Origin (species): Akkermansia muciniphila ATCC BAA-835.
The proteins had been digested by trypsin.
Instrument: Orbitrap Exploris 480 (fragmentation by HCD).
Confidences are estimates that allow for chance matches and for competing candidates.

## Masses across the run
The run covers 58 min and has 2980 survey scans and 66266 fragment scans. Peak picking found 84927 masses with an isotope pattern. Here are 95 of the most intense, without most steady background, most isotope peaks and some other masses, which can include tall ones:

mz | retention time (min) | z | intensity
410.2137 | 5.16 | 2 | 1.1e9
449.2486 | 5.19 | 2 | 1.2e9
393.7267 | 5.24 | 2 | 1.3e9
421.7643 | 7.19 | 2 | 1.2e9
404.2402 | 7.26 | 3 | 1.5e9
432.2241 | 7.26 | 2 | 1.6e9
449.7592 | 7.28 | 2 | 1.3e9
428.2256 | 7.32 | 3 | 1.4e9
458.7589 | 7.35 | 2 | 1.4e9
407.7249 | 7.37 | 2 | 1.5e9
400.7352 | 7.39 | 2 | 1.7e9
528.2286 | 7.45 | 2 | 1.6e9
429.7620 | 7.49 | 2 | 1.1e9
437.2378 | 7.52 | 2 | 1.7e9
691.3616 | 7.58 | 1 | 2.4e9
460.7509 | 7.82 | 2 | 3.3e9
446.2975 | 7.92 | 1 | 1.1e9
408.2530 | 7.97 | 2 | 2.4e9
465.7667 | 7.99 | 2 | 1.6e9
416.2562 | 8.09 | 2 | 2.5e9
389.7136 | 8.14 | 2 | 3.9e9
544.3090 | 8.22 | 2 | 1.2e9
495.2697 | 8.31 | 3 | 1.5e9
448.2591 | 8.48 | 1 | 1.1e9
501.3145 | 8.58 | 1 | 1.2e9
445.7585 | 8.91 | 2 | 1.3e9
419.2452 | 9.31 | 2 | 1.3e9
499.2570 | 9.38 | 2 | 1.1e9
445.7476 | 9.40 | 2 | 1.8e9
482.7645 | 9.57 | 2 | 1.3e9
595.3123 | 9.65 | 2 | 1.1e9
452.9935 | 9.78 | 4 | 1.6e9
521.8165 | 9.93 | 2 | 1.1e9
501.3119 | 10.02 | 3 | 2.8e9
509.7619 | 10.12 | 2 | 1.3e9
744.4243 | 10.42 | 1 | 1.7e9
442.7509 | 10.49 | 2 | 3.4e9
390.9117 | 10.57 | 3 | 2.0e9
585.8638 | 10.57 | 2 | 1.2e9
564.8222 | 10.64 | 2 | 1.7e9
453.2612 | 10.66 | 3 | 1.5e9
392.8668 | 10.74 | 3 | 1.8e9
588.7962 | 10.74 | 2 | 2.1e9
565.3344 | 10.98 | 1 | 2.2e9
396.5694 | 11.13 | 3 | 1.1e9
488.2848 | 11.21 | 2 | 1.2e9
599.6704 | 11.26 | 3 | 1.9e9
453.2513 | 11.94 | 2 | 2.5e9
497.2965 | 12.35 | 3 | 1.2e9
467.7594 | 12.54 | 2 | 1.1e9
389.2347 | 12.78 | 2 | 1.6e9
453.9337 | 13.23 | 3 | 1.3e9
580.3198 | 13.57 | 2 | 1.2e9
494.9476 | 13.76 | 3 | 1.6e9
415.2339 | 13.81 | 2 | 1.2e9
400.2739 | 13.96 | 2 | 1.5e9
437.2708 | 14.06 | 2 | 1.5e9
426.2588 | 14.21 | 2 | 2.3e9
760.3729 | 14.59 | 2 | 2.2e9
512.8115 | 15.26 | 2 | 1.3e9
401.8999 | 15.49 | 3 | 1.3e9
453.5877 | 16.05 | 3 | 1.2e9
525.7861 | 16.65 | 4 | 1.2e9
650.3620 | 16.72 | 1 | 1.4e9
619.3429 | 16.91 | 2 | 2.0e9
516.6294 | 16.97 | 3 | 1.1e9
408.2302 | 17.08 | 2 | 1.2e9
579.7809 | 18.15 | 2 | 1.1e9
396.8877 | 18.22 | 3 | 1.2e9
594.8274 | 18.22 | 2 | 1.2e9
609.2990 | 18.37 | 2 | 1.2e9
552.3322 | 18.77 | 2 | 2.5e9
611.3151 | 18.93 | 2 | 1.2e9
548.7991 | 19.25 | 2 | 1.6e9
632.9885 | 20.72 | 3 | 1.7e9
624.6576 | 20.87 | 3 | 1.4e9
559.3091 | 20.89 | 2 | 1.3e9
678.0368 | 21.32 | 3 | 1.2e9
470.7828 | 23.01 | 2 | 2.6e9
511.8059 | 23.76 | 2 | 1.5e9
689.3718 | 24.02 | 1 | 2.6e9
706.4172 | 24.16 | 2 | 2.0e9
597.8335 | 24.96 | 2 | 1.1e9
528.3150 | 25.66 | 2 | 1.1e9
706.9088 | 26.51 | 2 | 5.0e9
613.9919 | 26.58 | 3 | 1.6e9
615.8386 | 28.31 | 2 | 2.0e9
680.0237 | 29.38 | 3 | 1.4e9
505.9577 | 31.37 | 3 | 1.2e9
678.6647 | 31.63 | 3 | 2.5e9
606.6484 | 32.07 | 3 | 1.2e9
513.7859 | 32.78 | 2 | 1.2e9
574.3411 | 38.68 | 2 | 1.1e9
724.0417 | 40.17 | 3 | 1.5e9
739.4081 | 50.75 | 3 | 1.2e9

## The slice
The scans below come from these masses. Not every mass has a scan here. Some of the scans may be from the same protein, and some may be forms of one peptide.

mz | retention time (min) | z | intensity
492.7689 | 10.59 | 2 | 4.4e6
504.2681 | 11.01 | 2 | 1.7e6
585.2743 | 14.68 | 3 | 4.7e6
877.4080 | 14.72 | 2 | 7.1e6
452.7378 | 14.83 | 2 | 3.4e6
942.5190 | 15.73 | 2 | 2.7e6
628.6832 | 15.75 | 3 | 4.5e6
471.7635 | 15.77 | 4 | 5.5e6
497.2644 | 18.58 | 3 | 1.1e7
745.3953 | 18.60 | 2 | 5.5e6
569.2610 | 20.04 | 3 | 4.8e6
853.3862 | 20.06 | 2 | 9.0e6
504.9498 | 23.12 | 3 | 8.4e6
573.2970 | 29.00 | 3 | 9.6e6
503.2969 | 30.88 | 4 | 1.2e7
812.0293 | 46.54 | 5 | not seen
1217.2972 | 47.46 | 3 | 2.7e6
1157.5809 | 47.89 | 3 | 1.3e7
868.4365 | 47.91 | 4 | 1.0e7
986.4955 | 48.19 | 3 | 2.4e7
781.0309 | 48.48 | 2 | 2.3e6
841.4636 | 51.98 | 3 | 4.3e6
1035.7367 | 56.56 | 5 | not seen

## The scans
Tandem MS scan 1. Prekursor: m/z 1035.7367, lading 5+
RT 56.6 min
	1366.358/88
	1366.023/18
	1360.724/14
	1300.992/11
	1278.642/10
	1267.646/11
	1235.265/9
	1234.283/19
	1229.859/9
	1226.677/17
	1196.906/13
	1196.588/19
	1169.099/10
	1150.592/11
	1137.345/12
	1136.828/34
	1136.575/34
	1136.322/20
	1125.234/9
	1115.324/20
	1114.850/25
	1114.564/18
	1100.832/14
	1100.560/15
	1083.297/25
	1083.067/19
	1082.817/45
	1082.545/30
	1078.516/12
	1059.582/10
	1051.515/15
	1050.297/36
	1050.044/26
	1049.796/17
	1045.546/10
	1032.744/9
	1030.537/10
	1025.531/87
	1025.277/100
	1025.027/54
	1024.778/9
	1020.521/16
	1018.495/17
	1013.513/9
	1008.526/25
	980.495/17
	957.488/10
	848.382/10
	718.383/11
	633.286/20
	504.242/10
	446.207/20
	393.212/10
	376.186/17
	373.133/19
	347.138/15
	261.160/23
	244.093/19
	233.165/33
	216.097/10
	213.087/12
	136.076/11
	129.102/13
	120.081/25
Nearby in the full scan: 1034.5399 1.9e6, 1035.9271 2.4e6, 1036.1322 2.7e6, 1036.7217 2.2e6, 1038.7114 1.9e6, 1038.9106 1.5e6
Top candidate: unidentified

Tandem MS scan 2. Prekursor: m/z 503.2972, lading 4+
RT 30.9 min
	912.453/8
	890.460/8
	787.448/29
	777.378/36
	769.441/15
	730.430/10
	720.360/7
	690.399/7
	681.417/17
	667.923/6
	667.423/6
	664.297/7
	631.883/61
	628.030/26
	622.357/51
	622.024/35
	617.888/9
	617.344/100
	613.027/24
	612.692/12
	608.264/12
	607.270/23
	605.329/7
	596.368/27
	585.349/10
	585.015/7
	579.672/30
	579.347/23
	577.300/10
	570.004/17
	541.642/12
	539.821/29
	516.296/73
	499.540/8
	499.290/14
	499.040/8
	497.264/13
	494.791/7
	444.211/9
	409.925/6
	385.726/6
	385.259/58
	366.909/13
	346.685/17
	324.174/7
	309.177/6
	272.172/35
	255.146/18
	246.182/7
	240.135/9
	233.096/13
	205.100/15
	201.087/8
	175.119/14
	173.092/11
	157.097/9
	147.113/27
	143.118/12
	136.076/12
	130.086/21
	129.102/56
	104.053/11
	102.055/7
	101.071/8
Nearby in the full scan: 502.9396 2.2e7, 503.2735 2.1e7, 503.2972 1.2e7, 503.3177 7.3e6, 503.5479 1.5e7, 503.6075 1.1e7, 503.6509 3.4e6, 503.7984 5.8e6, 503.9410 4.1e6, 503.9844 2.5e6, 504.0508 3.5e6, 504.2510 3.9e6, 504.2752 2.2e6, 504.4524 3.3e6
Top candidate: KKQIPPSFIPSK[Acetyl]TPPFR
Chance of being right: 0.65
Source protein: Uncharacterized protein (CXU22_00410, A0A2N8HGW2), if the peptide is right
Peak assignments:
Imm-Q: 101.07
b2 2+: 129.10
Imm-K(ac): 143.12
y1: 175.12
y5 2+: 309.18
b3: 385.26
p-NH3 4+: 499.04
p-NH3 4+ isotope: 499.29
p-NH3 4+ 2nd isotope: 499.54
y4: 516.30
b16 3+: 612.69
b16 3+ isotope: 613.03
y5: 617.34
y16 3+: 628.03
y6-H2O: 769.44
y6: 787.45
Further peaks fit a co-eluting peptide: AEKDYIGLTMLPR [z=3] - b2 201.09, y2 272.17, b4 444.21, b6 720.36, y6 730.43, b7 777.38

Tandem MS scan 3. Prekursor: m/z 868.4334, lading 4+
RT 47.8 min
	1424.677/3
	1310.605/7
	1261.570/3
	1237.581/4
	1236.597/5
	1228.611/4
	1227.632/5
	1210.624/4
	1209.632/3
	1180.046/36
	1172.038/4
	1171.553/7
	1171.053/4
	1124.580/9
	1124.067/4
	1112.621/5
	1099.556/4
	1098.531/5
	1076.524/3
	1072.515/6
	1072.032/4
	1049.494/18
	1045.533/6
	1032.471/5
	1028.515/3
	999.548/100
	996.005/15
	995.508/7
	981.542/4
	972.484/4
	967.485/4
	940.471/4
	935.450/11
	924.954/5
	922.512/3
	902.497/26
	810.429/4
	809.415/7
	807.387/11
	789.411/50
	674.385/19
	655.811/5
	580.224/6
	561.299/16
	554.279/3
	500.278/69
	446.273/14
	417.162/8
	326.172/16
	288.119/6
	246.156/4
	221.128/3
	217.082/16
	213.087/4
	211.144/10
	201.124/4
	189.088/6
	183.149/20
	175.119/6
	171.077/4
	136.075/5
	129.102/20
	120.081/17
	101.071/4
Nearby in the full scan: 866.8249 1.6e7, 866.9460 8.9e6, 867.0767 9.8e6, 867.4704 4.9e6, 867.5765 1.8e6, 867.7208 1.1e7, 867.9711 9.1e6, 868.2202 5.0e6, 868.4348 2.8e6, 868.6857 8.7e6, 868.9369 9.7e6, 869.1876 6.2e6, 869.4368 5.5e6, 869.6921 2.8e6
Top candidate: TDAEYKVQNPDGTMGKITFFDIPLDLDSIAR
Chance of being right: 0.99
Source protein: NADH dehydrogenase (Quinone) (Amuc_1612, B2ULY8)
Peak assignments:
Imm-Q: 101.07
Imm-F: 120.08
Imm-Y: 136.08
y1: 175.12
int. IP-CO: 183.15
a2: 189.09
int. SI: 201.12
int. IP: 211.14
int. PD: 213.09
b2: 217.08
y2: 246.16
b3: 288.12
int. DIP: 326.17
b4: 417.16
y4: 446.27
y9 2+: 500.28
int. PLDLD: 554.28
y5: 561.30
b5: 580.22
y6: 674.39
y7: 789.41
b7: 807.39
y8: 902.50
b8: 935.45
y9-H2O: 981.54
y9: 999.55
b9-NH3: 1032.47
b9: 1049.49
b21-H2O 2+: 1171.05
b21-H2O 2+ isotope: 1171.55
b21 2+: 1180.05
y11-NH3: 1210.62
b22 2+: 1236.60
b11: 1261.57

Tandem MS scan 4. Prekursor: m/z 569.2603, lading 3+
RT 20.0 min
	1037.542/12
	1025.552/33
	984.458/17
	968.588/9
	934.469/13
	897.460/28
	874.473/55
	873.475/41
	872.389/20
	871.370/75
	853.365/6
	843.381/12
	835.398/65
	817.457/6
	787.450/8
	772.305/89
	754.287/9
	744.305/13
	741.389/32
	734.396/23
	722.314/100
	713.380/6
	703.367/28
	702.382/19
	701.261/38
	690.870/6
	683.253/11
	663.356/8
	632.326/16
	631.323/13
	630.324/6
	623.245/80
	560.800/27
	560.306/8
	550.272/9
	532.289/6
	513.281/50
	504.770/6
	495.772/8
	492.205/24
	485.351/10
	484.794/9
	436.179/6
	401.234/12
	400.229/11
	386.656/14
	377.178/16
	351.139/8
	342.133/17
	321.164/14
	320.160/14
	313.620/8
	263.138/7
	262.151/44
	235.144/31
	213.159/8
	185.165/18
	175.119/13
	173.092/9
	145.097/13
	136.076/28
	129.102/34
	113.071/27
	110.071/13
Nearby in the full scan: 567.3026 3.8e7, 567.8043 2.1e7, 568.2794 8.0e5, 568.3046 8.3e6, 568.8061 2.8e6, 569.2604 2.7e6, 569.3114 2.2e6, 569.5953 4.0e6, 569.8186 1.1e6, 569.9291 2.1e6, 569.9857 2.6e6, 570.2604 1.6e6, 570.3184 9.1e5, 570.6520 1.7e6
Top candidate: HGSMSGSGAVIVMDDSR
Chance of being right: 0.99
Source protein: NADH dehydrogenase (Quinone) (Amuc_1612, B2ULY8)
Peak assignments:
Imm-H: 110.07
y1: 175.12
int. VI-CO: 185.17
int. VI: 213.16
y2: 262.15
b7-H2O 2+: 313.62
b8-H2O 2+: 342.13
b8 2+: 351.14
y3: 377.18
b9 2+: 386.66
y4: 492.21
y5: 623.25
b8-H2O: 683.25
b8: 701.26
y6: 722.31
a9: 744.31
b9-H2O: 754.29
b9: 772.31
y7: 835.40
a10: 843.38
b10-H2O: 853.37
b10: 871.37
y8: 934.47
b11: 984.46

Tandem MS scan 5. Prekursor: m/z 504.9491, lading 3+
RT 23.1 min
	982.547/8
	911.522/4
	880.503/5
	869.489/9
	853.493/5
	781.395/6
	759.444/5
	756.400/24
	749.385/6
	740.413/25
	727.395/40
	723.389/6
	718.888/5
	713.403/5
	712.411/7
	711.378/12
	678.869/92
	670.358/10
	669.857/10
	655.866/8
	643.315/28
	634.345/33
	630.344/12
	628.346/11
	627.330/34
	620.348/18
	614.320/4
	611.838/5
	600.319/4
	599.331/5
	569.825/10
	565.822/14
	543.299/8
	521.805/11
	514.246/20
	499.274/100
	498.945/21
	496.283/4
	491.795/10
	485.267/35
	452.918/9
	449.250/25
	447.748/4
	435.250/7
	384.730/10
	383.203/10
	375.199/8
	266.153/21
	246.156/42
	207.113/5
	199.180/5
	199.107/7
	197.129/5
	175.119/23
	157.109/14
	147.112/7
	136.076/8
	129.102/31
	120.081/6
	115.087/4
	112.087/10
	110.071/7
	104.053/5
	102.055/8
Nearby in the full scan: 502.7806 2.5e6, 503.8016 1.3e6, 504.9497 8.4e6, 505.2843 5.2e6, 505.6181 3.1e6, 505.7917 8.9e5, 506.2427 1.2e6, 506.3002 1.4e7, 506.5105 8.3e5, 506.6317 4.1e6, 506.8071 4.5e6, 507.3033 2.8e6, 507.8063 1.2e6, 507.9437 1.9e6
Top candidate: RPEMLLLEREAR
Chance of being right: 0.99
Source protein: Putative cell division protein ftsQ (ftsQ, D2N2G8)
Peak assignments:
Imm-E: 102.06
Imm-M: 104.05
Imm-R-NH3: 112.09
y1-H2O: 157.11
y1: 175.12
y2: 246.16
y4 2+: 266.15
y3: 375.20
b3: 383.20
y7-NH3 2+: 435.25
y11 3+: 452.92
p-H2O 3+: 498.95
p-NH3 3+: 499.27
b4: 514.25
y9 2+: 565.82
b9 2+: 569.83
a5: 599.33
b5: 627.33
y10 2+: 630.34
b10 2+: 634.35
y5-NH3: 643.32
b11 2+: 669.86
y11-NH3 2+: 670.36
y11 2+: 678.87
b6-NH3: 723.39
b6: 740.41
y6-NH3: 756.40
b7: 853.49
y7-NH3: 869.49
b8: 982.55

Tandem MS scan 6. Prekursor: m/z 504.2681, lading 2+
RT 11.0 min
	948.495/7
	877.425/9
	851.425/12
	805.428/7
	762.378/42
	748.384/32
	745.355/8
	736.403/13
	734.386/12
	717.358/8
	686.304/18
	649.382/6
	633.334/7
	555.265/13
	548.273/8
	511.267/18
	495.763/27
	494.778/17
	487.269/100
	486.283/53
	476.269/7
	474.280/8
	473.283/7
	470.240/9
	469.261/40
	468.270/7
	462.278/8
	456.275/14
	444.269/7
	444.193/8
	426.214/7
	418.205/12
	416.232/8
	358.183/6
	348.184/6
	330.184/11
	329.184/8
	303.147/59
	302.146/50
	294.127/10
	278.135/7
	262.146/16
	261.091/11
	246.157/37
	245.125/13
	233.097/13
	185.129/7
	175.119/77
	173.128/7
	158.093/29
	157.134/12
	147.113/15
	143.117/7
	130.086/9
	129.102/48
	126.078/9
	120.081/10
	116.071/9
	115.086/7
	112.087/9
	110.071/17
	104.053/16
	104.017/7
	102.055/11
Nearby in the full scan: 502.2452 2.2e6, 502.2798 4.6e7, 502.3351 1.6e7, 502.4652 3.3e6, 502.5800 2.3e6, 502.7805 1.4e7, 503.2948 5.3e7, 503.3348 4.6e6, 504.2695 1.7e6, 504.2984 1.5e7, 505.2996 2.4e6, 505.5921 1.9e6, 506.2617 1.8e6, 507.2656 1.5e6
Top candidate: RDYVVEAR
Chance of being right: 0.99
Source protein: Two component regulator propeller domain protein (Amuc_0371, B2UN98)
Peak assignments:
Imm-E: 102.06
Imm-R-NH3: 112.09
y1-NH3: 158.09
y1: 175.12
y2: 246.16
y7 2+: 426.21
b5: 633.33
a6: 734.39
y6: 736.40
b6-NH3: 745.36
b6: 762.38
y7: 851.43

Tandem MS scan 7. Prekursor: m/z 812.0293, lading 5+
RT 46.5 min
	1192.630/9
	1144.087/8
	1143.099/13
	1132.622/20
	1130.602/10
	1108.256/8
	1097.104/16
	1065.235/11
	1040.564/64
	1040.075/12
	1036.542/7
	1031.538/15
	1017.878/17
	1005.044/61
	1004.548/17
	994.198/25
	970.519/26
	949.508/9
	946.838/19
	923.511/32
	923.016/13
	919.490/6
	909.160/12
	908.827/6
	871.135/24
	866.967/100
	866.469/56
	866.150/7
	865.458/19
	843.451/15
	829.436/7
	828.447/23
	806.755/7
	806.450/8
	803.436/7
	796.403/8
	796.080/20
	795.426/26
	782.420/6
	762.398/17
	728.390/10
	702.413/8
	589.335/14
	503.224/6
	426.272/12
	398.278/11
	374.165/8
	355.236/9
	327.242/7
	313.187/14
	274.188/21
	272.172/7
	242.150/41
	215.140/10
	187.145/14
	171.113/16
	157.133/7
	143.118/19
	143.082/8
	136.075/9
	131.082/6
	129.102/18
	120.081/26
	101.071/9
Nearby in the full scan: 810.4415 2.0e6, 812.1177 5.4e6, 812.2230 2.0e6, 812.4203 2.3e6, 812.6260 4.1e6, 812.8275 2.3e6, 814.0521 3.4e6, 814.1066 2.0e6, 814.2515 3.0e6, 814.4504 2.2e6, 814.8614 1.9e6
Top candidate: unidentified
Some peaks fit a peptide that may have been co-isolated: GIALAYLPAAYAKVGTELEIDVR [z=3] - b2 171.11, b3 242.15, y2 274.19, b4 355.24, b5 426.27, b6 589.34, y9 1031.54, y10 1130.60

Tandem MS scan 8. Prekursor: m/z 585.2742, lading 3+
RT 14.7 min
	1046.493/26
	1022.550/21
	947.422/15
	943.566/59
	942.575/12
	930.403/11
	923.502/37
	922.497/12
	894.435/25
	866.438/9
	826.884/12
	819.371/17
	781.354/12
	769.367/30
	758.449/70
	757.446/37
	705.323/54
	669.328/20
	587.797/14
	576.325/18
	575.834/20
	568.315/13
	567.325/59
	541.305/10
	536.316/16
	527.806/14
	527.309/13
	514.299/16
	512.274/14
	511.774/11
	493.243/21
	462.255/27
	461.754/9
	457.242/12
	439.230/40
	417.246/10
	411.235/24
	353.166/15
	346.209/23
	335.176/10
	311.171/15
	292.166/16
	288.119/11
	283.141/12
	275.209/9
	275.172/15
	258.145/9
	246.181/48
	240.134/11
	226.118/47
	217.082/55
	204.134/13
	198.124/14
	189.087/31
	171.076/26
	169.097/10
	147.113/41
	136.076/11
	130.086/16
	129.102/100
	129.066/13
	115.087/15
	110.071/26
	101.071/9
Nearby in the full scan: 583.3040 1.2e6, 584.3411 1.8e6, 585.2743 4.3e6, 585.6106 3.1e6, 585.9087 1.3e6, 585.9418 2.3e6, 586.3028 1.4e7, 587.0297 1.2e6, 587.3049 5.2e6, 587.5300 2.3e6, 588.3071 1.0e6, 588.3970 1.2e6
Top candidate: TDAEYKVQNPDGTMGK
Chance of being right: 0.99
Source protein: NADH dehydrogenase (Quinone) (Amuc_1612, B2ULY8)
Peak assignments:
Imm-Q: 101.07
y1-H2O: 129.10
y1-NH3: 130.09
Imm-Y: 136.08
y1: 147.11
a2: 189.09
y2: 204.13
b2: 217.08
b3: 288.12
y3: 335.18
y7 2+: 353.17
int. VQNP: 439.23
y5: 493.24
y11 2+: 587.80
y12 2+: 669.33
y7: 705.32
y14 2+: 769.37
y8: 819.37
y15 2+: 826.88
y9-NH3: 930.40
y9: 947.42
y10: 1046.49

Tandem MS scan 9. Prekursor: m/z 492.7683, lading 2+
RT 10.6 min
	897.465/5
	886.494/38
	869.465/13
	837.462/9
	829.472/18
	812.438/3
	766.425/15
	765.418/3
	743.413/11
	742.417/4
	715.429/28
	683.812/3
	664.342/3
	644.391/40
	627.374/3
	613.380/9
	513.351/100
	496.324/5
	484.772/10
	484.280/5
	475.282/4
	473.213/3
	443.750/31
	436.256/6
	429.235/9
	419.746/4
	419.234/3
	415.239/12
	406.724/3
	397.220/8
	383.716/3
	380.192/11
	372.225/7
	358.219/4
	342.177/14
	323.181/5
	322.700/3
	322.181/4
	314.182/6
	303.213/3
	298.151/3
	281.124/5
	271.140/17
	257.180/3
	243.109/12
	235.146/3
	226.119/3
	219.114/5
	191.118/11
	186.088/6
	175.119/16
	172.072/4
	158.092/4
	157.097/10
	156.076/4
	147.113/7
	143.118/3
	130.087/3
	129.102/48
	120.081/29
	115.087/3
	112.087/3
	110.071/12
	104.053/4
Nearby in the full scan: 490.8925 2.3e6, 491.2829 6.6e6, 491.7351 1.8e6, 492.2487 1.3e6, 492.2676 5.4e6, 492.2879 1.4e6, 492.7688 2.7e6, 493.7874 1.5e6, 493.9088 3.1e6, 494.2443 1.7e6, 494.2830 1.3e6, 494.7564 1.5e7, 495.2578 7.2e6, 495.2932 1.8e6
Top candidate: FAGSGVYKR
Chance of being right: 0.90
Source protein: Two component regulator propeller domain protein (Amuc_0371, B2UN98)
Peak assignments:
Imm-R-NH3: 112.09
Imm-F: 120.08
y1-NH3: 158.09
y1: 175.12
a2: 191.12
b2: 219.11
y2: 303.21
y7 2+: 383.72
y8 2+: 419.23
y7: 766.43
y8: 837.46

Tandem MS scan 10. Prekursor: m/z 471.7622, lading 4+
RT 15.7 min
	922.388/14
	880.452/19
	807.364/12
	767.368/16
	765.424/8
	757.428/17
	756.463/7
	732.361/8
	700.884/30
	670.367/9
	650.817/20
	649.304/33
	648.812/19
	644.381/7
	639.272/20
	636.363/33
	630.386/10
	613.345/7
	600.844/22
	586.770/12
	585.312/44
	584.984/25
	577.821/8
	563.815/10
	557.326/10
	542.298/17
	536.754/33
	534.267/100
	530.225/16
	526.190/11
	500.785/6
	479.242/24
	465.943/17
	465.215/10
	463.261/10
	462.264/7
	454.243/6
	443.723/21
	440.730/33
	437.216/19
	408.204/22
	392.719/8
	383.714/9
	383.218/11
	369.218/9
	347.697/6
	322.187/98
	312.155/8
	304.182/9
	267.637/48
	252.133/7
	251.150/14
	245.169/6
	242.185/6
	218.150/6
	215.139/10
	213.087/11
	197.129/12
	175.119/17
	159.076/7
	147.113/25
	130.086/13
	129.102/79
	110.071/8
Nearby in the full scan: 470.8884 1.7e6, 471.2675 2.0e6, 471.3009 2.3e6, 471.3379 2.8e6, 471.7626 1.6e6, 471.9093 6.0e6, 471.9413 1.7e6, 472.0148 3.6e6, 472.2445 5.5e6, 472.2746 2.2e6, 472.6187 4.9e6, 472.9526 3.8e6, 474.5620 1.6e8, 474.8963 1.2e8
Top candidate: IQELEASLKRPSQQTR
Chance of being right: 0.90
Source protein: Uncharacterized protein (Amuc_1784, B2UMP6)
Peak assignments:
y1: 175.12
y8 2+: 500.79
y9 2+: 557.33
y10 2+: 600.84
y11 2+: 636.36
y12 2+: 700.88
y13 2+: 757.43
Further peaks fit a co-eluting peptide: LKLHDSADPDFR [z=3] - b2 242.19, y2 322.19, y3 437.22, y4 534.27, b7 765.42, y7 807.36, b8 880.45, y8 922.39

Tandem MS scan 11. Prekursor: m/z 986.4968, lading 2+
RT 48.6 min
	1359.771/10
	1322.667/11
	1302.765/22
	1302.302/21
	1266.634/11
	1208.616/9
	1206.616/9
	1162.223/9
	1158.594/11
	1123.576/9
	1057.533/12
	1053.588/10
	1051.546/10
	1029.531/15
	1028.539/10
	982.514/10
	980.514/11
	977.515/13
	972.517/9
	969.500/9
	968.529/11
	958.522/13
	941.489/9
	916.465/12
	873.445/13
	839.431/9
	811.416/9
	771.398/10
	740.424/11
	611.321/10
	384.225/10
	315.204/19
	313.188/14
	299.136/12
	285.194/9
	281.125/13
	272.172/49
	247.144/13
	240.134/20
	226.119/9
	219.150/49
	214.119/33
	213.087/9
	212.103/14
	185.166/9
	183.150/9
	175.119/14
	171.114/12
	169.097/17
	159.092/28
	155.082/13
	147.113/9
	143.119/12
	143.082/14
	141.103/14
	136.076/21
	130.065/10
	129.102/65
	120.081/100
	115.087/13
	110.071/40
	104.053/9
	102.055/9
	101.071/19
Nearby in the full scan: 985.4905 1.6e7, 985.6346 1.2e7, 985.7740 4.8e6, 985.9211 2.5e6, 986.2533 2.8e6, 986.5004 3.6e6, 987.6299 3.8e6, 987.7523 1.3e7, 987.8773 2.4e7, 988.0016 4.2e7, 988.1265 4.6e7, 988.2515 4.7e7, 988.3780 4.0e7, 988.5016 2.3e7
Top candidate: no peptide assigned

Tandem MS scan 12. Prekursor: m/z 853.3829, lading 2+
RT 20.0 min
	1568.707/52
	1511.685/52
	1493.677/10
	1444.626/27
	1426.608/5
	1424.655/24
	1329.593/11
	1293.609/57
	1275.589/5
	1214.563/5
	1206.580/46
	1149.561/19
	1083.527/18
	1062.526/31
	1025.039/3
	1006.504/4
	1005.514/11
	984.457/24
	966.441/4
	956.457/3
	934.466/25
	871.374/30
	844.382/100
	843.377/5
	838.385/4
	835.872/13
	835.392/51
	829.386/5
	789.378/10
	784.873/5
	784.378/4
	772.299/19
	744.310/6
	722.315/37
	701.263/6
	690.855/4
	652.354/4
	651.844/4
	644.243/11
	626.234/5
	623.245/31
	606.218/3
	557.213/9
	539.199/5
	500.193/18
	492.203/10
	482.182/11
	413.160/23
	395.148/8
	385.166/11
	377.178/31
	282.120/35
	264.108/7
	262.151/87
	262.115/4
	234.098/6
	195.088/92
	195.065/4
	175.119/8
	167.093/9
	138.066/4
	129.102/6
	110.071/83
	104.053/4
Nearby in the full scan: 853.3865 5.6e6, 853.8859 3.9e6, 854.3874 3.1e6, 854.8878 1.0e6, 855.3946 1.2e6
Same neutral mass as scan 4, at another charge and at about the same time. The peaks in common include scan 4's y1, y2, y3, y4, y5, y6, y7 and y8.
Top candidate: HGSMSGSGAVIVMDDSR
Chance of being right: 0.99
Source protein: NADH dehydrogenase (Quinone) (Amuc_1612, B2ULY8)
Peak assignments:
Imm-M: 104.05
Imm-H: 110.07
a2: 167.09
y1: 175.12
b2: 195.09
y2: 262.15
b3-H2O: 264.11
b3: 282.12
y3: 377.18
a4: 385.17
b4-H2O: 395.15
b4: 413.16
b5-H2O: 482.18
y4: 492.20
b5: 500.19
b6-H2O: 539.20
b6: 557.21
y5-NH3: 606.22
y5: 623.25
b7-H2O: 626.23
b7: 644.24
b8: 701.26
y6: 722.32
a9: 744.31
b9: 772.30
y7: 835.39
a10: 843.38
p-H2O 2+: 844.38
b10: 871.37
y8: 934.47
a11: 956.46
b11-H2O: 966.44
b11: 984.46
y10: 1062.53
b12: 1083.53
y11: 1149.56
y12: 1206.58
b13: 1214.56
y13-H2O: 1275.59
y13: 1293.61
b14: 1329.59
y14: 1424.66
b15-H2O: 1426.61
b15: 1444.63
y15-H2O: 1493.68
y15: 1511.69
y16: 1568.71

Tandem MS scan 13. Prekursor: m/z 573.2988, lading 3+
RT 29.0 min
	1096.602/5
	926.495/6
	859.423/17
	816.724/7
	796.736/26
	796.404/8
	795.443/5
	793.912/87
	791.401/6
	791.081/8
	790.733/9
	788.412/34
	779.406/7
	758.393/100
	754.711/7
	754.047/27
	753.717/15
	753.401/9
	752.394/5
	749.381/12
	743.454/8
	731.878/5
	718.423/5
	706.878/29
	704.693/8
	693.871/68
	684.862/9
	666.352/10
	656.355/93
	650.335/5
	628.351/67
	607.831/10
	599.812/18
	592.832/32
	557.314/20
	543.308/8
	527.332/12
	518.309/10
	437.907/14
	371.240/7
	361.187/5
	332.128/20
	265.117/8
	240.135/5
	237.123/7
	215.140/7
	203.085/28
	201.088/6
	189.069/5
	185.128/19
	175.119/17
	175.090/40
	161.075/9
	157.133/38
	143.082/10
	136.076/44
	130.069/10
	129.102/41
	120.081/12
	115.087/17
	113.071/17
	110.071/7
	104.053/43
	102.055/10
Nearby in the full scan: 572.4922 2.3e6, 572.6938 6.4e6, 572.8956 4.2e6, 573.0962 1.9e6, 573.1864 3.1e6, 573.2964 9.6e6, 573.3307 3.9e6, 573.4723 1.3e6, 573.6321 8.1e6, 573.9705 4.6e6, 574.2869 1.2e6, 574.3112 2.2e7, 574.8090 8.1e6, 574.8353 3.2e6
Top candidate: AAYTPEQVDAIRRDL
Chance of being right: 0.99
Source protein: Cytochrome c domain-containing protein (Amuc_1876, B2UN79)
Peak assignments:
Imm-E: 102.06
a2: 115.09
Imm-Y: 136.08
b2: 143.08
y9 2+: 543.31
y10 2+: 607.83
y11 2+: 656.36
y12 2+: 706.88
y6: 743.45
y13-H2O 2+: 779.41
y13 2+: 788.41

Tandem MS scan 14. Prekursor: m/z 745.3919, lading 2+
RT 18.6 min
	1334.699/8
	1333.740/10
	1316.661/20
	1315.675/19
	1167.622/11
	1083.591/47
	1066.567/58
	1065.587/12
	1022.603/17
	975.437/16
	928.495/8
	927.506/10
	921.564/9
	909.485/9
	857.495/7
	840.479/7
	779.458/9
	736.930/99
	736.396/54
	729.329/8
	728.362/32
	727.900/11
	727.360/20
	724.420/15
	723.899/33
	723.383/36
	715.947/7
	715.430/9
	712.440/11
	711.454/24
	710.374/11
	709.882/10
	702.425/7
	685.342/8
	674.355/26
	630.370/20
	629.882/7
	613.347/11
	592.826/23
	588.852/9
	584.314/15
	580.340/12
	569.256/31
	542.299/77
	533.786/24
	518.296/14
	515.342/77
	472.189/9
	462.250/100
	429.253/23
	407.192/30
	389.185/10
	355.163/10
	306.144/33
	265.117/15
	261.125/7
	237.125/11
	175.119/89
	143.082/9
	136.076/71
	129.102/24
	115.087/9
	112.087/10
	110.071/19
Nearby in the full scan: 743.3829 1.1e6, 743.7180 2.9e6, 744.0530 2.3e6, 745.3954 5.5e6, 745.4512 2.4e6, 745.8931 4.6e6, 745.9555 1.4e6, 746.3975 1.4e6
Compared with scan 13, the neutral mass is about 228.11 Da lighter. Recurring here: that scan's b2. Shifted by that mass, divided by the ion's charge: scan 13's y6 to 515.34 (y4 here), y9 2+ to 429.25 (y7 2+ here), y11 2+ to 542.30 (y9 2+ here), y12 2+ to 592.83 (y10 2+ here), y13 2+ to 674.36 (y11 2+ here).
Top candidate: AAYTPEQVDAIRR
Chance of being right: 0.99
Source protein: Cytochrome c domain-containing protein (Amuc_1876, B2UN79)
Peak assignments:
Imm-R-NH3: 112.09
a2: 115.09
Imm-Y: 136.08
b2: 143.08
y1: 175.12
int. YT-CO: 237.13
int. YT: 265.12
b3: 306.14
int. PEQ: 355.16
b4-H2O: 389.19
b4: 407.19
y7 2+: 429.25
y4: 515.34
y9-NH3 2+: 533.79
y9 2+: 542.30
int. PEQVD: 569.26
y10-NH3 2+: 584.31
y10 2+: 592.83
y5-NH3: 613.35
y5: 630.37
y11 2+: 674.36
y12 2+: 709.88
p-H2O 2+: 736.40
y7-NH3: 840.48
y7: 857.50
b9: 975.44
y9-H2O: 1065.59
y9-NH3: 1066.57
y9: 1083.59
y10-NH3: 1167.62
b12: 1315.68

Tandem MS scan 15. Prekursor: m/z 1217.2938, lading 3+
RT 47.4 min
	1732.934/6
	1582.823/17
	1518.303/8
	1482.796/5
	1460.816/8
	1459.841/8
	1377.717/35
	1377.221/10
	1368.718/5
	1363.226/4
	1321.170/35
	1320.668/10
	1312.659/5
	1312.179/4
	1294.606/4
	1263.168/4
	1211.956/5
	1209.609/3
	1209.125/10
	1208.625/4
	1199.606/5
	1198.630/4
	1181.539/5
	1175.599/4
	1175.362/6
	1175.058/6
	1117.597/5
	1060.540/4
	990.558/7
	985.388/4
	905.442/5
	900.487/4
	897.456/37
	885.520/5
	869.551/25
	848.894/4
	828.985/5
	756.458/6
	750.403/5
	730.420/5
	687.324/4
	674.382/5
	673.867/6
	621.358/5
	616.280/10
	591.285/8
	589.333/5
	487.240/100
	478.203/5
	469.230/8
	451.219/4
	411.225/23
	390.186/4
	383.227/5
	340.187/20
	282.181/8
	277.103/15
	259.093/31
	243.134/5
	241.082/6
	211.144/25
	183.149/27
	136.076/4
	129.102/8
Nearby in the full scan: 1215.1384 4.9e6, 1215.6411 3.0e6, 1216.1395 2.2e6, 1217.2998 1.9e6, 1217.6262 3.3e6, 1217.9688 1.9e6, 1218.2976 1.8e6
Top candidate: KISSINLIPEHNIPVIFDDSYEDIPLAEPIEE
Chance of being right: 0.90
Source protein: Putative cell division protein ftsQ (ftsQ, D2N2G8)
Peak assignments:
Imm-Y: 136.08
int. IP-CO: 183.15
int. IP: 211.14
int. IE: 243.13
y2-H2O: 259.09
y2: 277.10
int. PLA: 282.18
int. IPE: 340.19
y3: 390.19
int. PLAE: 411.23
y4-H2O: 469.23
int. PEHN: 478.20
y4: 487.24
int. PEHNI: 591.29
y5: 616.28
int. PLAEPI: 621.36
b12 2+: 673.87
y6: 687.32
b13 2+: 730.42
b7: 756.46
b8: 869.55
y8: 897.46
b21 2+: 1198.63
b22 2+: 1263.17
b23 2+: 1320.67
b24-NH3 2+: 1368.72
b24 2+: 1377.22
b13: 1459.84

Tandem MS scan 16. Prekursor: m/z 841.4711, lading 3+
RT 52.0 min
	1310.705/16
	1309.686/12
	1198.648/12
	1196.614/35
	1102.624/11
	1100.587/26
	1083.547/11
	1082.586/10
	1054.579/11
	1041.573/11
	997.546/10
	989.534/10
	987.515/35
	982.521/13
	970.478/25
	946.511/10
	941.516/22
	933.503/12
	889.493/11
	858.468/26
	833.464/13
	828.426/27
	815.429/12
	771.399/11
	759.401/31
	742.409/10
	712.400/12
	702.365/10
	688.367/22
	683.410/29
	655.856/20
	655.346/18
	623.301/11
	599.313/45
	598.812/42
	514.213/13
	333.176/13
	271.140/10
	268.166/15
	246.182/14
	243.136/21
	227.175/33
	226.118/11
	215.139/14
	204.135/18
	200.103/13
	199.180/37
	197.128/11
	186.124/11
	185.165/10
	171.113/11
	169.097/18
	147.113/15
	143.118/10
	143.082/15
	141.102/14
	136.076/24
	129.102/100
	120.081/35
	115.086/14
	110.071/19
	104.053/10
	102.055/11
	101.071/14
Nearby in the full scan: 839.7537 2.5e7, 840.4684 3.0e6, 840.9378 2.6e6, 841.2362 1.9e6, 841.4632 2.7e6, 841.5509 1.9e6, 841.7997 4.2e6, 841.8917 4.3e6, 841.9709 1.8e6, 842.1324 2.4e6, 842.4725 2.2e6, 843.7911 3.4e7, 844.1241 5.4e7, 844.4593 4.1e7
Top candidate: ILEGKAAPSDVDLLIEVANQIEGK
Chance of being right: 0.90
Source protein: NADH dehydrogenase (Quinone) (Amuc_1612, B2ULY8)
Peak assignments:
Imm-Q: 101.07
Imm-E: 102.06
y1-H2O: 129.10
y1: 147.11
y2-H2O: 186.12
a2: 199.18
y2: 204.14
b2: 227.18
y3: 333.18
int. PSDVD: 514.21
b12 2+: 598.81
b12 2+ isotope: 599.31
b13 2+: 655.35
b7: 683.41
y6: 688.37
y13-H2O 2+: 712.40
y7: 759.40
y8: 858.47
y9-NH3: 970.48
b10: 982.52
y9: 987.52
y10-H2O: 1082.59
y10: 1100.59
b12: 1196.61
b13: 1309.69

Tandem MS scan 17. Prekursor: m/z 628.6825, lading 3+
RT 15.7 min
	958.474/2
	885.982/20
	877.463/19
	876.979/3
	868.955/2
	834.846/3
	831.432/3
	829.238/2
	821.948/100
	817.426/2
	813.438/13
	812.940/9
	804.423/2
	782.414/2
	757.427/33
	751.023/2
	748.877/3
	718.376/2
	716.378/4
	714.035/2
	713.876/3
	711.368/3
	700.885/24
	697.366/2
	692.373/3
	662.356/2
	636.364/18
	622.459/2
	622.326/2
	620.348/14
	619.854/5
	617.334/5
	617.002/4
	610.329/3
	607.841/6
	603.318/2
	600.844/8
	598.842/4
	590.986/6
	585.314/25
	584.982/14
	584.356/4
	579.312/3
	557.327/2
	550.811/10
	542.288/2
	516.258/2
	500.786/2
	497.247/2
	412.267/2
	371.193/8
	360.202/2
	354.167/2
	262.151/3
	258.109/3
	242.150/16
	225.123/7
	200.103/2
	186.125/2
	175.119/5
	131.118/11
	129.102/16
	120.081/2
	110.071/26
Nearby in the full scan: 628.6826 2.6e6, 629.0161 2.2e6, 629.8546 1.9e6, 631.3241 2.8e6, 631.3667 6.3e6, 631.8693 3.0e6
The same neutral mass as scan 10, at another charge and at about the same time. Recurring here: that scan's y1, y8 2+, y9 2+, y10 2+, y11 2+, y12 2+ and y13 2+.
Top candidate: IQELEASLKRPSQQTR
Chance of being right: 0.99
Source protein: Uncharacterized protein (Amuc_1784, B2UMP6)
Peak assignments:
y1: 175.12
b2-NH3: 225.12
b2: 242.15
int. QE: 258.11
b3-NH3: 354.17
b3: 371.19
y8 2+: 500.79
y9 2+: 557.33
y15 3+: 590.99
y10 2+: 600.84
y11 2+: 636.36
y12-NH3 2+: 692.37
y12 2+: 700.89
y13 2+: 757.43
y14-H2O 2+: 812.94
y14-NH3 2+: 813.44
y14 2+: 821.95
y15-H2O 2+: 876.98
y15-NH3 2+: 877.46
y15 2+: 885.98

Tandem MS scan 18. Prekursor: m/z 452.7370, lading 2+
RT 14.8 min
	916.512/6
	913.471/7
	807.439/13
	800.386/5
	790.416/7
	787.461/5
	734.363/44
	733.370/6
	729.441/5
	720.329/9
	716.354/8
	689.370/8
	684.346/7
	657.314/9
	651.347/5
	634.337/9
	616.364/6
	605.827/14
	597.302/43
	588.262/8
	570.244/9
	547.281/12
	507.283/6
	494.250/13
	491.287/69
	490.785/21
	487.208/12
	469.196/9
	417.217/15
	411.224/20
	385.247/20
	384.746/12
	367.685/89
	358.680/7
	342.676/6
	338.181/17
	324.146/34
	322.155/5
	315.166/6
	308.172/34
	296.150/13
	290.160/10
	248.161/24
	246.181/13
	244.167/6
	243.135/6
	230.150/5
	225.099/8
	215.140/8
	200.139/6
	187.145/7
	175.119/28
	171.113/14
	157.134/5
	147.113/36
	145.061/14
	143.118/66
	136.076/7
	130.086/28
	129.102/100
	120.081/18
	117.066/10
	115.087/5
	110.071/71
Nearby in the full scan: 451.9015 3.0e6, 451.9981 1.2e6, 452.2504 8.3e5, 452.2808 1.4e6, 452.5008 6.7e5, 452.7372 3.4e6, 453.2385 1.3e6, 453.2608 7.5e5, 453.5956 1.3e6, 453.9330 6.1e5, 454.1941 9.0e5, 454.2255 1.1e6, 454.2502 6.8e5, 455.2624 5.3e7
Top candidate: AVHWYTK
Chance of being right: 0.99
Source protein: Sel1 domain protein repeat-containing protein (Amuc_1450, B2UKZ9)
Peak assignments:
Imm-H: 110.07
y1-H2O: 129.10
y1-NH3: 130.09
Imm-Y: 136.08
a2: 143.12
y1: 147.11
b2: 171.11
y2-H2O: 230.15
y2: 248.16
b3-H2O: 290.16
int. HW-CO: 296.15
b3: 308.17
int. HW: 324.15
y5-H2O 2+: 358.68
y5 2+: 367.69
y3: 411.22
y6 2+: 417.22
int. HWY: 487.21
b4: 494.25
y4: 597.30
b5: 657.31
y5-H2O: 716.35
y5: 734.36

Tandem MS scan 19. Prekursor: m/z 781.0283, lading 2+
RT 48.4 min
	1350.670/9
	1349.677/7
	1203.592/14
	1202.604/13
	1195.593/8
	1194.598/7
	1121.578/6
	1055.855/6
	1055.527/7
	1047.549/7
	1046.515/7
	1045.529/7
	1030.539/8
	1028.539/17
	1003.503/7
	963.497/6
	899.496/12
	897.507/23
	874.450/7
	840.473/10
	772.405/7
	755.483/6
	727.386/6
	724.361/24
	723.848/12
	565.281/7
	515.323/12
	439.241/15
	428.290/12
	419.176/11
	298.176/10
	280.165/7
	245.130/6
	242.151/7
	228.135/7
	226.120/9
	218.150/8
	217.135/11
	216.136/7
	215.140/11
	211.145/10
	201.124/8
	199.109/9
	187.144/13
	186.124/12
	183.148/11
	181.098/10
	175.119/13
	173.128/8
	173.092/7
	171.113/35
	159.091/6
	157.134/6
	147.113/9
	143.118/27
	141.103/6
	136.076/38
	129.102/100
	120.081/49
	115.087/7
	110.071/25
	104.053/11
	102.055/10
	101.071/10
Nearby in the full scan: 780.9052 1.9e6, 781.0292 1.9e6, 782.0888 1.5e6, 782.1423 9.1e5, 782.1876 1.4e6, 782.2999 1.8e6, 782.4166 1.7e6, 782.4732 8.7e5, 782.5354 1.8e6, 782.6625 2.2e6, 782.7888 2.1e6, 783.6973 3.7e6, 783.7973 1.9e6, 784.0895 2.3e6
Top candidate: unidentified

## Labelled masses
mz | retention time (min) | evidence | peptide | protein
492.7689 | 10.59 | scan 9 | FAGSGVYKR | Two component regulator propeller domain protein (B2UN98)
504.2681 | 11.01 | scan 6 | RDYVVEAR | Two component regulator propeller domain protein (B2UN98)
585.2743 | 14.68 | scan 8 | TDAEYKVQNPDGTMGK | NADH dehydrogenase (Quinone) (B2ULY8)
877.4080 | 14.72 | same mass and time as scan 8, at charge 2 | TDAEYKVQNPDGTMGK | NADH dehydrogenase (Quinone) (B2ULY8)
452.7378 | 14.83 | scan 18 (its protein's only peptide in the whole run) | AVHWYTK | Sel1 domain protein repeat-containing protein (B2UKZ9) (rests on one peptide)
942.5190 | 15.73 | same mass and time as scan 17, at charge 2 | IQELEASLKRPSQQTR | Uncharacterized protein (B2UMP6)
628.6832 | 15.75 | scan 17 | IQELEASLKRPSQQTR | Uncharacterized protein (B2UMP6)
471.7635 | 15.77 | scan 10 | IQELEASLKRPSQQTR | Uncharacterized protein (B2UMP6)
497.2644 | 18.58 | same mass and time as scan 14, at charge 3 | AAYTPEQVDAIRR | Cytochrome c domain-containing protein (B2UN79)
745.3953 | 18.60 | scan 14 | AAYTPEQVDAIRR | Cytochrome c domain-containing protein (B2UN79)
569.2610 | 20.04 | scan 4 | HGSMSGSGAVIVMDDSR | NADH dehydrogenase (Quinone) (B2ULY8)
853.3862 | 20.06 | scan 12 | HGSMSGSGAVIVMDDSR | NADH dehydrogenase (Quinone) (B2ULY8)
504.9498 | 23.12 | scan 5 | RPEMLLLEREAR | ftsQ
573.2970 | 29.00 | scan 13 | AAYTPEQVDAIRRDL | Cytochrome c domain-containing protein (B2UN79)
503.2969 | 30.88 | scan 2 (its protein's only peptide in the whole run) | KKQIPPSFIPSK[Acetyl]TPPFR (uncertain) | Uncharacterized protein (A0A2N8HGW2), if the peptide is right (rests on one peptide)
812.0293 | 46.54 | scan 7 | unknown | -
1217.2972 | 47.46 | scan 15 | KISSINLIPEHNIPVIFDDSYEDIPLAEPIEE | ftsQ
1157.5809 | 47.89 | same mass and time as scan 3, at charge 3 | TDAEYKVQNPDGTMGKITFFDIPLDLDSIAR | NADH dehydrogenase (Quinone) (B2ULY8)
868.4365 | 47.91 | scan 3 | TDAEYKVQNPDGTMGKITFFDIPLDLDSIAR | NADH dehydrogenase (Quinone) (B2ULY8)
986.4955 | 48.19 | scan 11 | unknown | -
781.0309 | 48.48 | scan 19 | unknown | -
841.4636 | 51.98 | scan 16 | ILEGKAAPSDVDLLIEVANQIEGK | NADH dehydrogenase (Quinone) (B2ULY8)
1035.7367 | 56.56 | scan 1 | unknown | -

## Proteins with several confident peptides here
- Scans 3, 4, 8, 12 and 16: 4 peptides of NADH dehydrogenase (Quinone) (Amuc_1612, B2ULY8). These scans cover residues 308-355 and 393-416 of its 466 residues.
- Scans 5 and 15: 2 peptides of Putative cell division protein ftsQ (ftsQ, D2N2G8). These scans cover residues 28-39 and 298-329 of its 329 residues.
- Scans 6 and 9: 2 peptides of Two component regulator propeller domain protein (Amuc_0371, B2UN98). These scans cover residues 576-583 and 634-642 of its 858 residues.
- Scans 13 and 14: 2 peptides of Cytochrome c domain-containing protein (Amuc_1876, B2UN79). These scans cover residues 761-775 of its 775 residues.